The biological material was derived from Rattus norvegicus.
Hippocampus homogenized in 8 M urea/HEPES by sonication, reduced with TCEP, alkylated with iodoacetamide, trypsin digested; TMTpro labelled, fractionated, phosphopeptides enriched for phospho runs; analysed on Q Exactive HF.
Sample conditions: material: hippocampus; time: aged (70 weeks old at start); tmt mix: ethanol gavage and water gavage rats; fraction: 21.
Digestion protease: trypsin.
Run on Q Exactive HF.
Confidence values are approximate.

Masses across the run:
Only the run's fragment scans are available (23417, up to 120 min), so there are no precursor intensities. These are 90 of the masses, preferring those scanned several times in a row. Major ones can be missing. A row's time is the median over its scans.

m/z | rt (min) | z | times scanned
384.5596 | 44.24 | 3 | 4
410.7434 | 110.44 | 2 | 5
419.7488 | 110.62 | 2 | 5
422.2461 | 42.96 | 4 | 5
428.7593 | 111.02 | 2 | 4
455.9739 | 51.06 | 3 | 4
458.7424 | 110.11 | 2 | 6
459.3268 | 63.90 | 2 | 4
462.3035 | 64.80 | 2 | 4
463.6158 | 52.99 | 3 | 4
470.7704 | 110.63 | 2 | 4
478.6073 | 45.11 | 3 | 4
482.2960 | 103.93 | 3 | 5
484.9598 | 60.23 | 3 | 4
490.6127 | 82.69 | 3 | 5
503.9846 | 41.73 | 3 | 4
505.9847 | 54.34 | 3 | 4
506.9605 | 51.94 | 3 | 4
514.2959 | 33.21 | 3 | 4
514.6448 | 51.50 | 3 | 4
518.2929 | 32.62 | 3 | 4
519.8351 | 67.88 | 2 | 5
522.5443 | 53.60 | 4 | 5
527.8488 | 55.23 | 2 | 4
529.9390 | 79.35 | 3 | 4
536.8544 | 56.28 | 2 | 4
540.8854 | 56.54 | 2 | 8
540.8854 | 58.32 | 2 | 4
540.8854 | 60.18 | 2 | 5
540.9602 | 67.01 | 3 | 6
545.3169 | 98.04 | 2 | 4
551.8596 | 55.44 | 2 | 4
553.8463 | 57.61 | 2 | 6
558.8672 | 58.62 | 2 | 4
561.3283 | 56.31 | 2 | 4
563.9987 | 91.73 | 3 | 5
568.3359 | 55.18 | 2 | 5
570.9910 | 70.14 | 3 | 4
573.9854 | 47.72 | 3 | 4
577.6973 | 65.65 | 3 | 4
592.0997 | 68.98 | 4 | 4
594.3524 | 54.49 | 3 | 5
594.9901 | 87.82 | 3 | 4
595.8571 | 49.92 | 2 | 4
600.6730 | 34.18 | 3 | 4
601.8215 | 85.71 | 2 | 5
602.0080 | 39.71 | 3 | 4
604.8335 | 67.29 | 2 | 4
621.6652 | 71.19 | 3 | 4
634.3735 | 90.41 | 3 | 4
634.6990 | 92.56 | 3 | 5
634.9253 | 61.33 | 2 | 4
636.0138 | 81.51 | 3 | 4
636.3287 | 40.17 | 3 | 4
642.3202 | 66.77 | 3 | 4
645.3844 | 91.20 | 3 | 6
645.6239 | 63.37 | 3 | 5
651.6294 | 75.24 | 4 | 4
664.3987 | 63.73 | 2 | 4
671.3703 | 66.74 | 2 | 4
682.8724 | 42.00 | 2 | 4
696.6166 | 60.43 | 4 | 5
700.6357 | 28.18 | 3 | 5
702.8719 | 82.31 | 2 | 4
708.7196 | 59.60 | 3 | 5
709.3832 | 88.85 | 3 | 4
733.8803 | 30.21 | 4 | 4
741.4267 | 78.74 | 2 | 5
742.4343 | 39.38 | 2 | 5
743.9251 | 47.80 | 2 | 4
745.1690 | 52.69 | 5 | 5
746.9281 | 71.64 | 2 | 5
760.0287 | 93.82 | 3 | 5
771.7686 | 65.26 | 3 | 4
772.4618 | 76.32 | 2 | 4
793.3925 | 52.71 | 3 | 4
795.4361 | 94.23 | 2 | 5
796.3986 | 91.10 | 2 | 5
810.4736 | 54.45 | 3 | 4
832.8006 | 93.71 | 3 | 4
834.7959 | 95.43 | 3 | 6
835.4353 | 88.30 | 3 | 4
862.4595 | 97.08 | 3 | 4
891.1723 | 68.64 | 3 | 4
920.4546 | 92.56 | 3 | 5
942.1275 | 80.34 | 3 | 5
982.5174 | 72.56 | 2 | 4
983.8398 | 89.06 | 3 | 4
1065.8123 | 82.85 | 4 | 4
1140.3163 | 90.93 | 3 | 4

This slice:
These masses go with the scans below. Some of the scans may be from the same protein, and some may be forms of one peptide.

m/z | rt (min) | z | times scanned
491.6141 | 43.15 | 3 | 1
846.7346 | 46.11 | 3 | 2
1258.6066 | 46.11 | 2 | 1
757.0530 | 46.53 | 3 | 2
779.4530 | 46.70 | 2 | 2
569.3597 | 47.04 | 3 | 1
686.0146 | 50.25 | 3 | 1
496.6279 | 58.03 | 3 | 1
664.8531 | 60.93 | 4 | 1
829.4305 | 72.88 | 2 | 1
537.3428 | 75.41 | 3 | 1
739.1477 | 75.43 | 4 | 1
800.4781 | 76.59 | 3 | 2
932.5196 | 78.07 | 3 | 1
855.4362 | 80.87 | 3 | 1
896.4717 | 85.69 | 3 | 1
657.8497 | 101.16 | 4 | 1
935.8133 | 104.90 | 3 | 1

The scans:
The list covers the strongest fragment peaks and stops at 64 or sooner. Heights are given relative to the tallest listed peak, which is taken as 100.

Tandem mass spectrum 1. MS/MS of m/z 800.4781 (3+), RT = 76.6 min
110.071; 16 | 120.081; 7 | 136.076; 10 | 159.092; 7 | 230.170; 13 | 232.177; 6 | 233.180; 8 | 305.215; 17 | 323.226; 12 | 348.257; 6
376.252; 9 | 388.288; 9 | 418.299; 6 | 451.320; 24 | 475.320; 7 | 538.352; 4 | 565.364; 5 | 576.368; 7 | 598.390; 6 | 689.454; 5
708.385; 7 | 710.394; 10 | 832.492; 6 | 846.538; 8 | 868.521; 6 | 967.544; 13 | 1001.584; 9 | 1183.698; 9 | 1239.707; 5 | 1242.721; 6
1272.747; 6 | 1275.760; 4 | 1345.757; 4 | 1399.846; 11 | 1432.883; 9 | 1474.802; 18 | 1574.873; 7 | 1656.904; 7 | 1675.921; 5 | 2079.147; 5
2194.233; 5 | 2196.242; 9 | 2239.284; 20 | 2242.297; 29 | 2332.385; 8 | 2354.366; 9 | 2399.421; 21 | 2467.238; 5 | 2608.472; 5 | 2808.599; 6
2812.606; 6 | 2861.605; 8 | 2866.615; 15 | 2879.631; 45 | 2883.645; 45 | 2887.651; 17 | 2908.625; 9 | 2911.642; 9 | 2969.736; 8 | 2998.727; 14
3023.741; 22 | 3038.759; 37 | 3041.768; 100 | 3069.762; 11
Possible sequences:
#1 (tmtpro)-AVTLYDK(tmtpro)PASFFK(tmtpro) - probable
From: Chitobiosyldiphosphodolichol beta-mannosyltransferase (Alg1, D4A5S6)
Labelled peaks: y1 451.320, y2 598.390, y4 832.492, y7 1432.883, b1 376.252, b2 475.320, b3 576.368, b4 689.454, b6 967.544, b7 1399.846, a1 348.257, prec 2399.421, imm. F 120.081, imm. Y 136.076, cleaved tag 305.215

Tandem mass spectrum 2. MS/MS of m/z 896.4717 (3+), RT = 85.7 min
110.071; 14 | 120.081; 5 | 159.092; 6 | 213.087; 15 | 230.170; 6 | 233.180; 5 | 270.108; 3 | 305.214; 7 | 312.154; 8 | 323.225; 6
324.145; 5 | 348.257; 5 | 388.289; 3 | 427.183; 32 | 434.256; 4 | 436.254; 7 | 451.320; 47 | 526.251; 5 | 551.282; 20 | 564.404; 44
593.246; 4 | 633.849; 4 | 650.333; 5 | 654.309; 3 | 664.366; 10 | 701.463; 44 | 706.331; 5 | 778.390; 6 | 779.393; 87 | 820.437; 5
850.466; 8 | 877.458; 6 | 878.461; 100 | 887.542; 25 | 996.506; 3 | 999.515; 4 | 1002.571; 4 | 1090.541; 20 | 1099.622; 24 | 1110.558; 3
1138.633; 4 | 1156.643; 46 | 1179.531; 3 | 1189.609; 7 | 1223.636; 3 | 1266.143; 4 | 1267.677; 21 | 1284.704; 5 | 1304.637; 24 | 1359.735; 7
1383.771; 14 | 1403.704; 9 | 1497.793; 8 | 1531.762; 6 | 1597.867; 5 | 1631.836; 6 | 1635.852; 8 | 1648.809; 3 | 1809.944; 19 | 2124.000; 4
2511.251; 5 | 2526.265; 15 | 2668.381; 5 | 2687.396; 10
Possible sequences:
#1 (tmtpro)-MDIDVPDVDVQGPDWHLK(tmtpro) - secure
From: AHNAK nucleoprotein (Ahnak, A0ABK0LFP9)
Labelled peaks: y1 451.320, y2 564.404, y3 701.463, y4 887.542, y5 1002.571, y6 1099.622, y7 1156.643, y8 1284.704, y9 1383.771, y11 1597.867, y13 1809.944, b1 436.254, b2 551.282, b3 664.366, b4 779.393, b5 878.461, b7 1090.541, b8 1189.609, b9 1304.637, b10 1403.704, b11 1531.762, b16 2124.000, y7-H2O 1138.633, y8-NH3 1267.677, y8-H2O++ 633.849, a5 850.466, prec 2687.396, int(PD) 213.087, int(GPD) 270.108, int(DVP) 312.154, int(WH) 324.145, int(DVPD) 427.183, int(PDVDV) 526.251, int(PDVDVQ) 654.309, imm. H 110.071, imm. W 159.092, cleaved tag 305.214

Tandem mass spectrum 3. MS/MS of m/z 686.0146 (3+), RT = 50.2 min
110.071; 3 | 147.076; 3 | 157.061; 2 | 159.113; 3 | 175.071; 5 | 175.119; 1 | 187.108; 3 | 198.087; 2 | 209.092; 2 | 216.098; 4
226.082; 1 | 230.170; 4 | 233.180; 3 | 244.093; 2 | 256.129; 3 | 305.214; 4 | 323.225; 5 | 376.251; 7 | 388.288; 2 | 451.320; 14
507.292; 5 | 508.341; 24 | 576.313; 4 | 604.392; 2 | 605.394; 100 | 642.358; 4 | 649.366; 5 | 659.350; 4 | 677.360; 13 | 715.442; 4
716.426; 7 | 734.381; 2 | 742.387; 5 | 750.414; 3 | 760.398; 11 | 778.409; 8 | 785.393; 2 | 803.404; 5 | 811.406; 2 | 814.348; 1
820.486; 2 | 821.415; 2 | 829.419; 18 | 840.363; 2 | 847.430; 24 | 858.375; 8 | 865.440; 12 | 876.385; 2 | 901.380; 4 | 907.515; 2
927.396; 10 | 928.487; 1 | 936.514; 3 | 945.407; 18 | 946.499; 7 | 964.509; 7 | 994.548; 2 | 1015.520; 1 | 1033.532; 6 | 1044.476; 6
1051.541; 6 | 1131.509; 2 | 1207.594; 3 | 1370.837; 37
Possible sequences:
#1 (tmtpro)-AMS(ph)TTSVSSSQPGK(tmtpro) - probable
From: Drebrin-like protein (Dbnl, Q9JHL4)
Labelled peaks: y1 451.320, y2 508.341, y3 605.394, y5 820.486, y6 907.515, y7 994.548, b1 376.251, b2 507.292, b5 876.385, y4-H2O 715.442, y4-NH3 716.426, b3-H3PO4 576.313, b4-H3PO4 677.360, b5-H3PO4 778.409, b5-H2O 858.375, b6-H3PO4 865.440, b6-H2O 945.407, b7-H3PO4 964.509, b7-H2O 1044.476, b8-H3PO4 1051.541, b8-H2O 1131.509, int(SS-CO) 147.076, int(SS-H2O) 157.061, int(SV-CO) 159.113, int(SS) 175.071, int(SV) 187.108, int(SQ-H2O) 198.087, int(SQ) 216.098, cleaved tag 305.214

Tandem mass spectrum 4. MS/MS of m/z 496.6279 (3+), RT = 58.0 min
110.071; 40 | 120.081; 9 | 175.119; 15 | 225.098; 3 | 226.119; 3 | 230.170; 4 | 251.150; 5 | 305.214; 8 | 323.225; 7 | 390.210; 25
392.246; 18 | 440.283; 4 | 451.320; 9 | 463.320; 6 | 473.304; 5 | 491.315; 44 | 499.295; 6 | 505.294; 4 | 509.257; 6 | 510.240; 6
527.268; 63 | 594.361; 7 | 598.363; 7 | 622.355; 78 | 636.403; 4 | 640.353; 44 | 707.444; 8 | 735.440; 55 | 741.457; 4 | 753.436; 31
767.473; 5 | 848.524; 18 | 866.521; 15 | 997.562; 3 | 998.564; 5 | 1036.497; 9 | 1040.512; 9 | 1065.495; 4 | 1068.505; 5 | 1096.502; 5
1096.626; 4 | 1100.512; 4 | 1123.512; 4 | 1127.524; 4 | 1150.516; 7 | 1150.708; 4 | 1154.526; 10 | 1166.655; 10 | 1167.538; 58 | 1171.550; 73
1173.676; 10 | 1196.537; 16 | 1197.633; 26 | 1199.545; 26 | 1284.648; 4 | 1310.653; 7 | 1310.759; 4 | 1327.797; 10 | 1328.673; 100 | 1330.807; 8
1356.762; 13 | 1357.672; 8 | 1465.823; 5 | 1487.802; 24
Possible sequences:
#1 (tmtpro)-SVMLLLHSQR - secure
From: Teneurin transmembrane protein 1 (Tenm1, A0ABK0LR19)
Labelled peaks: y1 175.119, y3 390.210, y4 527.268, y5 640.353, y6 753.436, y7 866.521, y8 997.562, y9 1096.626, b1 392.246, b2 491.315, b3 622.355, b4 735.440, b5 848.524, y4-H2O 509.257, y4-NH3 510.240, b2-H2O 473.304, a2 463.320, a3 594.361, a4 707.444, int(HS) 225.098, int(LH) 251.150, imm. H 110.071, cleaved tag 305.214

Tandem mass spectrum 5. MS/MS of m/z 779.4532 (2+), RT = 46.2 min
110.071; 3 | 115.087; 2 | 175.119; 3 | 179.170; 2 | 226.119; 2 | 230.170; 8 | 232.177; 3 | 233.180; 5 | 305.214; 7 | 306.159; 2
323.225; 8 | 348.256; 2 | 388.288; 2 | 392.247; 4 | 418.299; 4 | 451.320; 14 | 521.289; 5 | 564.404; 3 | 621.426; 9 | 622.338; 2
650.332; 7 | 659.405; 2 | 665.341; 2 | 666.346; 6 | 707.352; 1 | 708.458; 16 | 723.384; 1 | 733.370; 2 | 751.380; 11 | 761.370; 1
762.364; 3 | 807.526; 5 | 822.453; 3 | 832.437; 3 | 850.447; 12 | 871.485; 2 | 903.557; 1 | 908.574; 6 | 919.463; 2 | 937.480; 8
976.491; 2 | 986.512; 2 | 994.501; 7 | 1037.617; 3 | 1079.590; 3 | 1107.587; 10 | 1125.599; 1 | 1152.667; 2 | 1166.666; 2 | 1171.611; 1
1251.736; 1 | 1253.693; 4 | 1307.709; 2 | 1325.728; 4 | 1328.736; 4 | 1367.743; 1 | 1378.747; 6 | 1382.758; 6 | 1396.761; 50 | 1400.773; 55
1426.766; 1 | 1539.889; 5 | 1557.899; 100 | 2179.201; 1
Possible sequences:
#1 (tmtpro)-SEETVSGLK(tmtpro) - secure
From: Cleavage and polyadenylation specific factor 1 (Cpsf1, A0A0G2JYV2)
Labelled peaks: y1 451.320, y2 564.404, y3 621.426, y4 708.458, y5 807.526, y6 908.574, y7 1037.617, y8 1166.666, b1 392.247, b2 521.289, b3 650.332, b4 751.380, b5 850.447, b6 937.480, b7 994.501, b8 1107.587, b4-H2O 733.370, b5-H2O 832.437, b6-H2O 919.463, b7-H2O 976.491, a3 622.338, a4 723.384, a5 822.453, a8 1079.590, prec 1557.899, cleaved tag 305.214

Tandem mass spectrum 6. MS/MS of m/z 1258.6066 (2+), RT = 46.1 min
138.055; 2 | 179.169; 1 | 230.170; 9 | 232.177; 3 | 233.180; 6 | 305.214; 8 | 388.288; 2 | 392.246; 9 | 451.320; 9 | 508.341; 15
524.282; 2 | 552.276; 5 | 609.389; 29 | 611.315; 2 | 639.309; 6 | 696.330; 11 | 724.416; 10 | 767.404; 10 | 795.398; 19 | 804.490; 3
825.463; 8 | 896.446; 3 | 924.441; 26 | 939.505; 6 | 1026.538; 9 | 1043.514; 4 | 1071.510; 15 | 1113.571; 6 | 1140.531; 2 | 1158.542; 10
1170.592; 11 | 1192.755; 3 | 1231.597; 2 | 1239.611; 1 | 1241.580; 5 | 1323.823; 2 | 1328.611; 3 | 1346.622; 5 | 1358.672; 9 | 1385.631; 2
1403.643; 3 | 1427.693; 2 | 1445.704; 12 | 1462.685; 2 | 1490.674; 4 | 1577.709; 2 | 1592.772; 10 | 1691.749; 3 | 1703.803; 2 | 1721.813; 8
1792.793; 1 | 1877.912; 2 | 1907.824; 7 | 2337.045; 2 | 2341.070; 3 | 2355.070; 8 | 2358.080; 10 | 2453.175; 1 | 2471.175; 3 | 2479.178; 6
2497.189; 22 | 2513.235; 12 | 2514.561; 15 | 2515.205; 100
Possible sequences:
#1 (tmtpro)-SC(cam)SGVEFSTSGSSNTDTGK(tmtpro) - secure
From: Non-selective voltage-gated ion channel VDAC2 (Vdac2, P81155)
Labelled peaks: y1 451.320, y2 508.341, y3 609.389, y4 724.416, y5 825.463, y6 939.505, y7 1026.538, y8 1113.571, y9 1170.592, y11 1358.672, y12 1445.704, y13 1592.772, y14 1721.813, y16 1877.912, b1 392.246, b2 552.276, b3 639.309, b4 696.330, b5 795.398, b6 924.441, b7 1071.510, b8 1158.542, b10 1346.622, b11 1403.643, b12 1490.674, b13 1577.709, b14 1691.749, b15 1792.793, b16 1907.824, y10-H2O 1239.611, y12-H2O 1427.693, y14-H2O 1703.803, b8-H2O 1140.531, b9-H2O 1241.580, b10-H2O 1328.611, b11-H2O 1385.631, a2 524.282, a3 611.315, a5 767.404, a6 896.446, a7 1043.514, a12 1462.685, cleaved tag 305.214

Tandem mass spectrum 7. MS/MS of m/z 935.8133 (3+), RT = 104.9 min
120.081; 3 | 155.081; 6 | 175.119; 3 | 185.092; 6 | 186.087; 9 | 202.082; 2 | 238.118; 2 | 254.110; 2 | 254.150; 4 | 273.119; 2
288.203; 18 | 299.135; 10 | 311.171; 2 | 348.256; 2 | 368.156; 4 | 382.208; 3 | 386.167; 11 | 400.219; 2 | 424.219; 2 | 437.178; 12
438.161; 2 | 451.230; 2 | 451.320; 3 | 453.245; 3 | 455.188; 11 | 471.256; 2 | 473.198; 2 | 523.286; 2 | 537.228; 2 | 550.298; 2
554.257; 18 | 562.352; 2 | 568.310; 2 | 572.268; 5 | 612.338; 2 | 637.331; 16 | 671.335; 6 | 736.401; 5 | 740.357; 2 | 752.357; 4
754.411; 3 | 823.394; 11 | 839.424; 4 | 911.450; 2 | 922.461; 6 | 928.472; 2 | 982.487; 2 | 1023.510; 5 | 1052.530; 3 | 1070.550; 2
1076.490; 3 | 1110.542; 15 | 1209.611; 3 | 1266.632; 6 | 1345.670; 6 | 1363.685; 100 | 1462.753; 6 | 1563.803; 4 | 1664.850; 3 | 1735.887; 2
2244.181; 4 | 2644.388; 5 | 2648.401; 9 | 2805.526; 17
Possible sequences:
#1 (ac)-AANSSVVSVAAAATTVPGVSTVADFSDLR - secure
From: Cell division cycle 23 (Cdc23, A0A8I6AB31)
Labelled peaks: y1 175.119, y2 288.203, y5 637.331, y6 752.357, y7 823.394, y8 922.461, y9 1023.510, y10 1110.542, y11 1209.611, y12 1266.632, y13 1363.685, y14 1462.753, y15 1563.803, y16 1664.850, y17 1735.887, b2 185.092, b3 299.135, b4 386.167, b5 473.198, b6 572.268, b7 671.335, b10 928.472, b12 1070.550, y13-H2O 1345.670, b4-H2O 368.156, b5-H2O 455.188, b6-H2O 554.257, b8-H2O 740.357, b9-H2O 839.424, b10-NH3 911.450, b11-NH3 982.487, b12-H2O 1052.530, int(PG) 155.081, int(AN) 186.087, int(NS) 202.082, int(VPG) 254.150, int(ANS) 273.119, imm. F 120.081

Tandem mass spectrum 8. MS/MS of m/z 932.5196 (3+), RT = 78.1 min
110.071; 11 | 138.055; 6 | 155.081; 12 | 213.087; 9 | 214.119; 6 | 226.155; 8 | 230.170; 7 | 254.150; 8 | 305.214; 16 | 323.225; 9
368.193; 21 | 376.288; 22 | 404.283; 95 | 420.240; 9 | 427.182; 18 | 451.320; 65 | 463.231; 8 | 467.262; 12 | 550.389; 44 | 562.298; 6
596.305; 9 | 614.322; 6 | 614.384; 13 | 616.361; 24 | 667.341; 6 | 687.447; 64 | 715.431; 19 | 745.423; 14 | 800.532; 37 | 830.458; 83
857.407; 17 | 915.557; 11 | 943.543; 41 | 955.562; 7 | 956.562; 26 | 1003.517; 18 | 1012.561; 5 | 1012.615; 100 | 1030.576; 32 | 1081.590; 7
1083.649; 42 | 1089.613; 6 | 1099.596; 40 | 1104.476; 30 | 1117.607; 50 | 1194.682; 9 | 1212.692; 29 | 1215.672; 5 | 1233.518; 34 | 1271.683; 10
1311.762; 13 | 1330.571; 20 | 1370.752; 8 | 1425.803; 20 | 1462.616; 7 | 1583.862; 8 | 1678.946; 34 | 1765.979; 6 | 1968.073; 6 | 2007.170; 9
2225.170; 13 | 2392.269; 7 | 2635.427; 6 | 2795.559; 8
Possible sequences:
#1 (tmtpro)-VPDVDISSPGVNVEAPDIHVK(tmtpro) - secure
From: AHNAK nucleoprotein (Ahnak, A0ABK0LFP9)
Labelled peaks: y1 451.320, y2 550.389, y3 687.447, y4 800.532, y5 915.557, y6 1012.615, y7 1083.649, y8 1212.692, y9 1311.762, y10 1425.803, y13 1678.946, y14 1765.979, y20 2392.269, b1 404.283, b3 616.361, b4 715.431, b5 830.458, b6 943.543, b7 1030.576, b8 1117.607, b10 1271.683, b11 1370.752, b13 1583.862, y8-H2O 1194.682, y18-H2O++ 1081.590, b7-H2O 1012.561, b8-H2O 1099.596, a1 376.288, a8 1089.613, prec 2795.559, int(PG) 155.081, int(PD) 213.087, int(VN) 214.119, int(PGV) 254.150, int(PGVN) 368.193, int(PDVD) 427.182, int(PDIH) 463.231, int(PGVNV) 467.262, int(PDIHV) 562.298, int(PGVNVE) 596.305, imm. H 110.071, cleaved tag 305.214

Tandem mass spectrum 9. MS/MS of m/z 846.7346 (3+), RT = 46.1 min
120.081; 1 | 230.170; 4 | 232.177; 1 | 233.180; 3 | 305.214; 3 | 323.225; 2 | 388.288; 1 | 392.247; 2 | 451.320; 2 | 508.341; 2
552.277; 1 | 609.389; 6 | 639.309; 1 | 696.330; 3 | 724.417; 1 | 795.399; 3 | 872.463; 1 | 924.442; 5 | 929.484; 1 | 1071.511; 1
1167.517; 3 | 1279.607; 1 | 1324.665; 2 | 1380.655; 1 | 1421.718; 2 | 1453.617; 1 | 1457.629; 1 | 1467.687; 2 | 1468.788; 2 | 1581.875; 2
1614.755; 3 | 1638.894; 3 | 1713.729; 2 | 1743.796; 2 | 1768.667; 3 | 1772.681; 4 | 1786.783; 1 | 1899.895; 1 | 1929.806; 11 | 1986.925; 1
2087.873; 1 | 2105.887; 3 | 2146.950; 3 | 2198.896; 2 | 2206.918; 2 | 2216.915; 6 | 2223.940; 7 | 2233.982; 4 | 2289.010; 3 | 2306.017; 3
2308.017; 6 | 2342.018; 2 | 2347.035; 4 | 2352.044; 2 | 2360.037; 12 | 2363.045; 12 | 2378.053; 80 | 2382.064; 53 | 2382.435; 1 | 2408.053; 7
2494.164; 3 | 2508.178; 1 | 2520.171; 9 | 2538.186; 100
Possible sequences: unidentified

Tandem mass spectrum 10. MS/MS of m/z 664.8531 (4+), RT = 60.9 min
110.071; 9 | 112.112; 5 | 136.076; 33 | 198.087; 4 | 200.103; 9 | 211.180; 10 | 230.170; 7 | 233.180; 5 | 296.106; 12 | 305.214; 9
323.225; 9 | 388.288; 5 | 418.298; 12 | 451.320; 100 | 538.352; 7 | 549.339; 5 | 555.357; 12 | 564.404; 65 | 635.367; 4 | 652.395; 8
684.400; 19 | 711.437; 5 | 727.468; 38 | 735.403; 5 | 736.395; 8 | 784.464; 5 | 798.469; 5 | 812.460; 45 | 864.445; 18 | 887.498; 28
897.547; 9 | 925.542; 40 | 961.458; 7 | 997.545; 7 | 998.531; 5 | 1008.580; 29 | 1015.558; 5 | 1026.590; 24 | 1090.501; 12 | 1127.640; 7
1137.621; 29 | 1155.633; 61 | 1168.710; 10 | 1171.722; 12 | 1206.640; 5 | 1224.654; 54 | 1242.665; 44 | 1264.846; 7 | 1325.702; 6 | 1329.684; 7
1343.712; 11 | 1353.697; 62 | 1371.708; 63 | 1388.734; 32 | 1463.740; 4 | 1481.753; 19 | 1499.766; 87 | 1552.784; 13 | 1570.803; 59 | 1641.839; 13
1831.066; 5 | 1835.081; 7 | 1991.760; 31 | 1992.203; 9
Possible sequences:
#1 (tmtpro)-LHEQLTESEQAAQC(cam)YIK(tmtpro) - secure
From: Cell division cycle 23 (Cdc23, A0A8I6AB31)
Labelled peaks: y1 451.320, y2 564.404, y3 727.468, y4 887.498, y5 1015.558, b1 418.298, b2 555.357, b3 684.400, b4 812.460, b5 925.542, b6 1026.590, b7 1155.633, b8 1242.665, b9 1371.708, b10 1499.766, b11 1570.803, b12 1641.839, y5-NH3 998.531, b6-H2O 1008.580, b7-H2O 1137.621, b8-H2O 1224.654, b9-H2O 1353.697, b10-H2O 1481.753, b11-H2O 1552.784, a4 784.464, a5 897.547, a7 1127.640, a9 1343.712, int(QA) 200.103, imm. H 110.071, imm. Y 136.076, cleaved tag 305.214

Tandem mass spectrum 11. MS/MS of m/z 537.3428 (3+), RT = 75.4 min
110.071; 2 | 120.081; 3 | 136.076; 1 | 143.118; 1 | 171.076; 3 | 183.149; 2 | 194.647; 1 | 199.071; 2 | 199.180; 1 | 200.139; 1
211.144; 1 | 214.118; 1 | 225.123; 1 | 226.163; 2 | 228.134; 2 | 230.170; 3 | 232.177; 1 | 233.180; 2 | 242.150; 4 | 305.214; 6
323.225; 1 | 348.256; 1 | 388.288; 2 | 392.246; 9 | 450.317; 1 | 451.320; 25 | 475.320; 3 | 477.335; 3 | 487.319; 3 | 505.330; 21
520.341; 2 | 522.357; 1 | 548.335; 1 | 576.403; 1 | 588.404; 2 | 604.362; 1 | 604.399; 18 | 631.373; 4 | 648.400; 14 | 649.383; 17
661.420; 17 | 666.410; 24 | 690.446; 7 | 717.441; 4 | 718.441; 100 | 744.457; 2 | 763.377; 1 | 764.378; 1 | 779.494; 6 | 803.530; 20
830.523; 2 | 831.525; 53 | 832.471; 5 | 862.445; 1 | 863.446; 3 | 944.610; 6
Possible sequences:
#1 (tmtpro)-SIVGGLLQSK(tmtpro) - secure
From: Nuclear pore complex protein Nup98-Nup96 (Nup98, P49793)
Labelled peaks: y1 451.320, y1++ 226.163, y3 666.410, y4 779.494, b1 392.246, b2 505.330, b3 604.399, b4 661.420, b5 718.441, b6 831.525, b7 944.610, y2-H2O 520.341, y3-H2O 648.400, y3-NH3 649.383, b2-H2O 487.319, a2 477.335, a3 576.403, a5 690.446, a6 803.530, int(VGG) 214.118, int(GGL) 228.134, int(LQ) 242.150, cleaved tag 305.214

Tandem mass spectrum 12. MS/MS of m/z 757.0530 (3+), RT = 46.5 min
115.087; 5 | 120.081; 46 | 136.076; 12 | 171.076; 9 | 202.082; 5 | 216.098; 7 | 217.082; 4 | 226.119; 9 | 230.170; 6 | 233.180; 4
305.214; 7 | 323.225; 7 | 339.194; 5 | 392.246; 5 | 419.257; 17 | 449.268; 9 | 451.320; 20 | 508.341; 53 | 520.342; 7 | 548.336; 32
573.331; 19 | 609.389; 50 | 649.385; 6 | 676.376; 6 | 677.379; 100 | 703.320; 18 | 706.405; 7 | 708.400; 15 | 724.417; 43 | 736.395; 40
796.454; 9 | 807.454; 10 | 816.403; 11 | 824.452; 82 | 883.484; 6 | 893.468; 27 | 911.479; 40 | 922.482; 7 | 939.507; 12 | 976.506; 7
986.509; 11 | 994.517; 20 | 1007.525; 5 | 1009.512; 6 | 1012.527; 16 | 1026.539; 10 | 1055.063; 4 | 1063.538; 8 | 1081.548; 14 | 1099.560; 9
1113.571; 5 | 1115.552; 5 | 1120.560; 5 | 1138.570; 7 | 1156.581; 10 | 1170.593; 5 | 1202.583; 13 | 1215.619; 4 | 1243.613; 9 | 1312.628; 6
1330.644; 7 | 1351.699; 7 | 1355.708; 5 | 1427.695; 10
Against scan 6, this peptide measures about 247.06 Da lighter. Shared peaks include that scan's y1, y2, y3, y4, y6, y7, y8 and y9. Shifted by that mass: scan 6's b4 to 449.268 (b2 here), b5 to 548.336 (b3 here), b6 to 677.379 (b4 here), b7 to 824.452 (b5 here), b8 to 911.479 (b6 here).
Possible sequences:
#1 (tmtpro)-SGVEFSTSGSSNTDTGK(tmtpro) - secure
From: Non-selective voltage-gated ion channel VDAC2 (Vdac2, P81155)
Labelled peaks: y1 451.320, y2 508.341, y3 609.389, y4 724.417, y6 939.507, y7 1026.539, y8 1113.571, y9 1170.593, b1 392.246, b2 449.268, b3 548.336, b4 677.379, b5 824.452, b6 911.479, b7 1012.527, b8 1099.560, b9 1156.581, b10 1243.613, b11 1330.644, y4-H2O 706.405, y5-H2O 807.454, y6-NH3 922.482, y7-NH3 1009.512, y12-H2O 1427.695, b6-H2O 893.468, b7-H2O 994.517, b8-H2O 1081.548, b9-H2O 1138.570, b11-H2O 1312.628, a3 520.342, a4 649.385, a5 796.454, a6 883.484, a10 1215.619, int(SN) 202.082, int(NT) 216.098, int(TD) 217.082, imm. F 120.081, cleaved tag 305.214

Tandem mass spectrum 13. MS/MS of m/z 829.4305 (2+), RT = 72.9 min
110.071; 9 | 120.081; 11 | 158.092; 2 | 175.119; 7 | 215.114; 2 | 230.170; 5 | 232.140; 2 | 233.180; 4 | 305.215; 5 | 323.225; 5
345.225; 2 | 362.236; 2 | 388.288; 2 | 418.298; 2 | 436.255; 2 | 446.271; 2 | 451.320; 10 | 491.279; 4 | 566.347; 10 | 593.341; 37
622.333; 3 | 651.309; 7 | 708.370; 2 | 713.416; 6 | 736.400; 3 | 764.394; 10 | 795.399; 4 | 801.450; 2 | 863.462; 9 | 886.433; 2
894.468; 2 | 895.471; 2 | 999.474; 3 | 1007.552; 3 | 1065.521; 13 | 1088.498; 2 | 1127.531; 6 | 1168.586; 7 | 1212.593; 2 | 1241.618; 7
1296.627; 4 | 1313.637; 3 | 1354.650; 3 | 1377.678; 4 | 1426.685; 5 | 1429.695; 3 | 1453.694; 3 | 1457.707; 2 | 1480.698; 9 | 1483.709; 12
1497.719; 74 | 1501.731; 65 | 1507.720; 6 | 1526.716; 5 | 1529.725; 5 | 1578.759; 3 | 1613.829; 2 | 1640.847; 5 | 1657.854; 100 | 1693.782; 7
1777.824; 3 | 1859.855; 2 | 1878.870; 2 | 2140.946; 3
Possible sequences:
#1 (tmtpro)-GEC(cam)IVSDFTIGR - secure
From: Nuclear pore complex protein Nup98-Nup96 (Nup98, P49793)
Labelled peaks: y1 175.119, y2 232.140, y3 345.225, y4 446.271, y5 593.341, y6 708.370, y7 795.399, y8 894.468, y9 1007.552, y11 1296.627, b1 362.236, b2 491.279, b3 651.309, b4 764.394, b5 863.462, b7 1065.521, b8 1212.593, b9 1313.637, y1-NH3 158.092, y2-NH3 215.114, a4 736.400, prec 1657.854, imm. F 120.081, cleaved tag 305.215

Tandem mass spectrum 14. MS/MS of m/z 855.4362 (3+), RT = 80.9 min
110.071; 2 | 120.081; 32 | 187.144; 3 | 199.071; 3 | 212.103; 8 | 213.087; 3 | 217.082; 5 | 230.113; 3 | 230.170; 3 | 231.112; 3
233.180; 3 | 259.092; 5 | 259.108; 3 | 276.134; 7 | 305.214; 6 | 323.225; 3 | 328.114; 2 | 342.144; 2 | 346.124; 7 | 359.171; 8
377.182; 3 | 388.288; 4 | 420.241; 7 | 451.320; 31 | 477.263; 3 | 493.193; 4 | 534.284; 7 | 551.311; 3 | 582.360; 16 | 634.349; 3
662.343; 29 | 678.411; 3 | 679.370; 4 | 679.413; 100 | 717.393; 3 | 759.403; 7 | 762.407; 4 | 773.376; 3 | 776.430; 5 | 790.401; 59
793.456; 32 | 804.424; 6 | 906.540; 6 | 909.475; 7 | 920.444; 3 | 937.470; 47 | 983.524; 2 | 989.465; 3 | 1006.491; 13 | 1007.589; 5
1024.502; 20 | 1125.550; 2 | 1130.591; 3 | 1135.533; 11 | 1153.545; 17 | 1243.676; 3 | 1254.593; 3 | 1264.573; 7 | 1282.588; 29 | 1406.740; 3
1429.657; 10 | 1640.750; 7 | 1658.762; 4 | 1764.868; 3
Possible sequences:
#1 (tmtpro)-DGGQQFSEEFQTLNPMK(tmtpro) - secure
From: Maleylacetoacetate isomerase (Gstz1, P57113)
Labelled peaks: y1 451.320, y2 582.360, y3 679.413, y4 793.456, y5 906.540, y6 1007.589, b1 420.241, b2 477.263, b3 534.284, b4 662.343, b5 790.401, b6 937.470, b7 1024.502, b8 1153.545, b9 1282.588, b10 1429.657, b12 1658.762, y4-NH3 776.430, b5-NH3 773.376, b6-NH3 920.444, b7-H2O 1006.491, b8-H2O 1135.533, b9-H2O 1264.573, b12-H2O 1640.750, a4 634.349, a5 762.407, a6 909.475, a8 1125.550, a9 1254.593, int(SE-H2O) 199.071, int(NP) 212.103, int(SE) 217.082, int(QT) 230.113, int(EE) 259.092, int(QF) 276.134, int(SEE-H2O) 328.114, int(SEE) 346.124, int(FQT-H2O) 359.171, int(FQT) 377.182, int(FSEE) 493.193, imm. F 120.081, cleaved tag 305.214

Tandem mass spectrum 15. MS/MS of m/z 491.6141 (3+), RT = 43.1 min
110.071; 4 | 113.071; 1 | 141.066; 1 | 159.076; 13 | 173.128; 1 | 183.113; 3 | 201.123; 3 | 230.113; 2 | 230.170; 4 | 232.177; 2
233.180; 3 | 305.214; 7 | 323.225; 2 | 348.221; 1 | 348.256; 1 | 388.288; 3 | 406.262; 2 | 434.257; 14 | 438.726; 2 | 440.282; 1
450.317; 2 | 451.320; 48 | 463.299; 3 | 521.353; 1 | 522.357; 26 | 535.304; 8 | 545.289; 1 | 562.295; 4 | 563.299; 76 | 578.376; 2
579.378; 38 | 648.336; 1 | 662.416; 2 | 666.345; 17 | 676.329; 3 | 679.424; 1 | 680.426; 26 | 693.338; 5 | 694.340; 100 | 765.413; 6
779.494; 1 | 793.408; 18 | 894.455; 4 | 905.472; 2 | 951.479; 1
Possible sequences:
#1 (tmtpro)-EEMVTGAK(tmtpro) - secure
From: E3 ubiquitin-protein ligase synoviolin (Syvn1, A6HZC0)
Labelled peaks: y1 451.320, y2 522.357, y3 579.378, y4 680.426, y5 779.494, b1 434.257, b2 563.299, b3 694.340, b4 793.408, b5 894.455, b6 951.479, y4-H2O 662.416, b2-H2O 545.289, b3-H2O 676.329, a1 406.262, a2 535.304, a3 666.345, a4 765.413, int(TG-H2O) 141.066, int(TG) 159.076, int(VT-CO) 173.128, int(VT-H2O) 183.113, int(VT) 201.123, int(TGA) 230.113, cleaved tag 305.214

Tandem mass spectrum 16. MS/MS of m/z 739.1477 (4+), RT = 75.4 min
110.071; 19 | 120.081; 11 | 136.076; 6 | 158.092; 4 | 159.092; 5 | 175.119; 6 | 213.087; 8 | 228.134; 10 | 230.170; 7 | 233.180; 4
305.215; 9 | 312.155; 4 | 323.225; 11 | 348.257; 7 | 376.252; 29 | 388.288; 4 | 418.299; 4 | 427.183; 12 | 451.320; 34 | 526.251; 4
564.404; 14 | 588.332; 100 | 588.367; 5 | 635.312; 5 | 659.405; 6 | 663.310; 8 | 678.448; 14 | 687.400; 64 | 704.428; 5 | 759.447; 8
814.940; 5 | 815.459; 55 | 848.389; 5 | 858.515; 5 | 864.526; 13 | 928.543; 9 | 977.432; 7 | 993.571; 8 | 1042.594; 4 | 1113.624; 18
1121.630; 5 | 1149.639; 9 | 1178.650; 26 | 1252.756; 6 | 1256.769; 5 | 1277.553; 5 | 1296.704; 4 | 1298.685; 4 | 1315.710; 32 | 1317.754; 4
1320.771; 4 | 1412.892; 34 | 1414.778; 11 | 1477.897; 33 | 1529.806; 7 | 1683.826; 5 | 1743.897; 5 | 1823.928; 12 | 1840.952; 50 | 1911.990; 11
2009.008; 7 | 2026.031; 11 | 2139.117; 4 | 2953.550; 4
Possible sequences:
#1 (tmtpro)-APDVQLNAPDVDVHGQEWNLK(tmtpro) - secure
From: AHNAK nucleoprotein (Ahnak, A0ABK0LFP9)
Labelled peaks: y1 451.320, y2 564.404, y3 678.448, y4 864.526, y5 993.571, y6 1121.630, y7 1178.650, y8 1315.710, y9 1414.778, y10 1529.806, y11++ 814.940, y12 1743.897, y13 1840.952, y14 1911.990, y15 2026.031, y16 2139.117, b1 376.252, b3 588.332, b4 687.400, b5 815.459, b6 928.543, b7 1042.594, b8 1113.624, y8-NH3 1298.685, y13-NH3 1823.928, y15-NH3 2009.008, a1 348.257, a4 659.405, prec 2953.550, int(PD) 213.087, int(VQ) 228.134, int(PDV) 312.155, int(PDVD) 427.183, int(PDVDV) 526.251, int(PDVDVH) 663.310, imm. H 110.071, imm. W 159.092, cleaved tag 305.215

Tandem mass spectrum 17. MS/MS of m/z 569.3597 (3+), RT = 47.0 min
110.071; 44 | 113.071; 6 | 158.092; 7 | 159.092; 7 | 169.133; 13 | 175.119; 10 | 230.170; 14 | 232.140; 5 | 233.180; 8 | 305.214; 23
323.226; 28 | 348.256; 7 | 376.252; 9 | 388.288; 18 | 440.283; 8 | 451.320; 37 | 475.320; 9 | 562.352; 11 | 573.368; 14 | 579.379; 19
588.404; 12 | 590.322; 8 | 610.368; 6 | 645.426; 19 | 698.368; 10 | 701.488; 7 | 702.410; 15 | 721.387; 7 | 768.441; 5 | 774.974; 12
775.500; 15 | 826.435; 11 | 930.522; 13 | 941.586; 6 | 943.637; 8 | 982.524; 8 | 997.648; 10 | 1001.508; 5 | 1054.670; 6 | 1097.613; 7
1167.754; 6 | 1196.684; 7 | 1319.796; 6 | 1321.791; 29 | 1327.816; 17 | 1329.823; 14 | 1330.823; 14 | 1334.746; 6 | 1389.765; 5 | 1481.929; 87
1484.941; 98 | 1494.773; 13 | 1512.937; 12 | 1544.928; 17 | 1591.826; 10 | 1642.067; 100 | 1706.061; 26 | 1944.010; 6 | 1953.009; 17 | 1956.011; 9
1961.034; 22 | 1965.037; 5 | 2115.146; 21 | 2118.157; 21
Possible sequences:
#1 (tmtpro)-AVLIGM(ox)RPPK(tmtpro) - probable
From: La ribonucleoprotein domain family, member 6 (Predicted) (Larp6, A6J549)
Labelled peaks: y1 451.320, y3 645.426, y9 1330.823, b1 376.252, b2 475.320, b3 588.404, b4 701.488, y6-CH4SO 941.586, y7-CH4SO 1054.670, y8-CH4SO 1167.754, b7-CH4SO 997.648, a1 348.256, prec 1706.061, cleaved tag 305.214

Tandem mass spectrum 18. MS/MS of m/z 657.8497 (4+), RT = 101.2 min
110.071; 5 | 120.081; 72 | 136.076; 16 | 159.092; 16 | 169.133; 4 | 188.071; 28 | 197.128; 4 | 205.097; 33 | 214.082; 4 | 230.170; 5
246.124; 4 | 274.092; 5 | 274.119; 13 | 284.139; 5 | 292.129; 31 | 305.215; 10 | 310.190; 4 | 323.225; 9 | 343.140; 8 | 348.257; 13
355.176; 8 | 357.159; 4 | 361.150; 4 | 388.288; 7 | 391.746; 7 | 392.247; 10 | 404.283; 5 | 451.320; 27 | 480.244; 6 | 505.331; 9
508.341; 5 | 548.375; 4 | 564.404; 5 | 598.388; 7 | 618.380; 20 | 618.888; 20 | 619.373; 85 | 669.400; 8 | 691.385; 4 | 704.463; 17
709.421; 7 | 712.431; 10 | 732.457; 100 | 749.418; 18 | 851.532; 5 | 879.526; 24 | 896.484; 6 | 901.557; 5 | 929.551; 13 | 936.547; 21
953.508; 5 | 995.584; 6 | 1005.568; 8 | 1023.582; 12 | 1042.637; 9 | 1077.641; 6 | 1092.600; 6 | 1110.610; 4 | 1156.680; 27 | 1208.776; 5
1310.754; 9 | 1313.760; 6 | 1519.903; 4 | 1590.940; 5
Possible sequences:
#1 (tmtpro)-VVDMFGC(cam)YLPVC(cam)AVNFK(tmtpro) isolated at M+1 - probable
From: Chitobiosyldiphosphodolichol beta-mannosyltransferase (Alg1, D4A5S6)
Labelled peaks: y1 451.320, y2 598.388, y3 712.431, b1 404.283, b3 618.380, b4 749.418, b5 896.484, b6 953.508, int(PVC(cam)) 357.159, imm. F 120.081, imm. Y 136.076, cleaved tag 305.215

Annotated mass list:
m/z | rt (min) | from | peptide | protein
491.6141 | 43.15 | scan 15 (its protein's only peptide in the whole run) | (tmtpro)-EEMVTGAK(tmtpro) | Syvn1 (rests on one peptide)
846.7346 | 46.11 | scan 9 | unassigned | -
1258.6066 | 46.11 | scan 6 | (tmtpro)-SC(cam)SGVEFSTSGSSNTDTGK(tmtpro) | Vdac2
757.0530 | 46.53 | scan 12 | (tmtpro)-SGVEFSTSGSSNTDTGK(tmtpro) | Vdac2
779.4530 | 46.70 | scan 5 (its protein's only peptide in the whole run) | (tmtpro)-SEETVSGLK(tmtpro) | Cpsf1 (rests on one peptide)
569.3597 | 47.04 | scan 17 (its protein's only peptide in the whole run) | (tmtpro)-AVLIGM(ox)RPPK(tmtpro) | Larp6 (rests on one peptide)
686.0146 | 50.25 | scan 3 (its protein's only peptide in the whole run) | (tmtpro)-AMS(ph)TTSVSSSQPGK(tmtpro) | Dbnl (rests on one peptide)
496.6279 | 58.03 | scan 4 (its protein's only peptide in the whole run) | (tmtpro)-SVMLLLHSQR | Tenm1 (rests on one peptide)
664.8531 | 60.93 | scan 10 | (tmtpro)-LHEQLTESEQAAQC(cam)YIK(tmtpro) | Cdc23
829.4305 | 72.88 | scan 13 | (tmtpro)-GEC(cam)IVSDFTIGR | Nup98
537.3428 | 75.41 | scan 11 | (tmtpro)-SIVGGLLQSK(tmtpro) | Nup98
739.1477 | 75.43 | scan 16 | (tmtpro)-APDVQLNAPDVDVHGQEWNLK(tmtpro) | Ahnak
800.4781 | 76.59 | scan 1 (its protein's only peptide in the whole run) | (tmtpro)-AVTLYDK(tmtpro)PASFFK(tmtpro) | Alg1 (rests on one peptide)
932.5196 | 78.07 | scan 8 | (tmtpro)-VPDVDISSPGVNVEAPDIHVK(tmtpro) | Ahnak
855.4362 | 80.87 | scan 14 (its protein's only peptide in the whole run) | (tmtpro)-DGGQQFSEEFQTLNPMK(tmtpro) | Gstz1 (rests on one peptide)
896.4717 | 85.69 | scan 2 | (tmtpro)-MDIDVPDVDVQGPDWHLK(tmtpro) | Ahnak
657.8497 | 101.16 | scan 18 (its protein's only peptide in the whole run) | (tmtpro)-VVDMFGC(cam)YLPVC(cam)AVNFK(tmtpro) isolated at M+1 | Alg1 (rests on one peptide)
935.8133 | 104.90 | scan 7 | (ac)-AANSSVVSVAAAATTVPGVSTVADFSDLR | Cdc23

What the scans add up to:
- Scans 1 and 18: 2 peptides of Chitobiosyldiphosphodolichol beta-mannosyltransferase (Alg1, D4A5S6). These scans cover residues 211-223 and 379-395 of its 465 residues.
- Scans 2, 8 and 16: 3 peptides of AHNAK nucleoprotein (Ahnak, A0ABK0LFP9). These scans cover residues 2888-2908, 3019-3036 and 4921-4941 of its 5678 residues.
- Scans 6 and 12: 2 peptides of Non-selective voltage-gated ion channel VDAC2 (Vdac2, P81155). These scans cover residues 47-65 of its 295 residues.
- Scans 7 and 10: 2 peptides of Cell division cycle 23 (Cdc23, A0A8I6AB31). These scans cover residues 2-30 and 476-492 of its 597 residues.
- Scans 11 and 13: 2 peptides of Nuclear pore complex protein Nup98-Nup96 (Nup98, P49793). These scans cover residues 758-769 and 1042-1051 of its 1816 residues.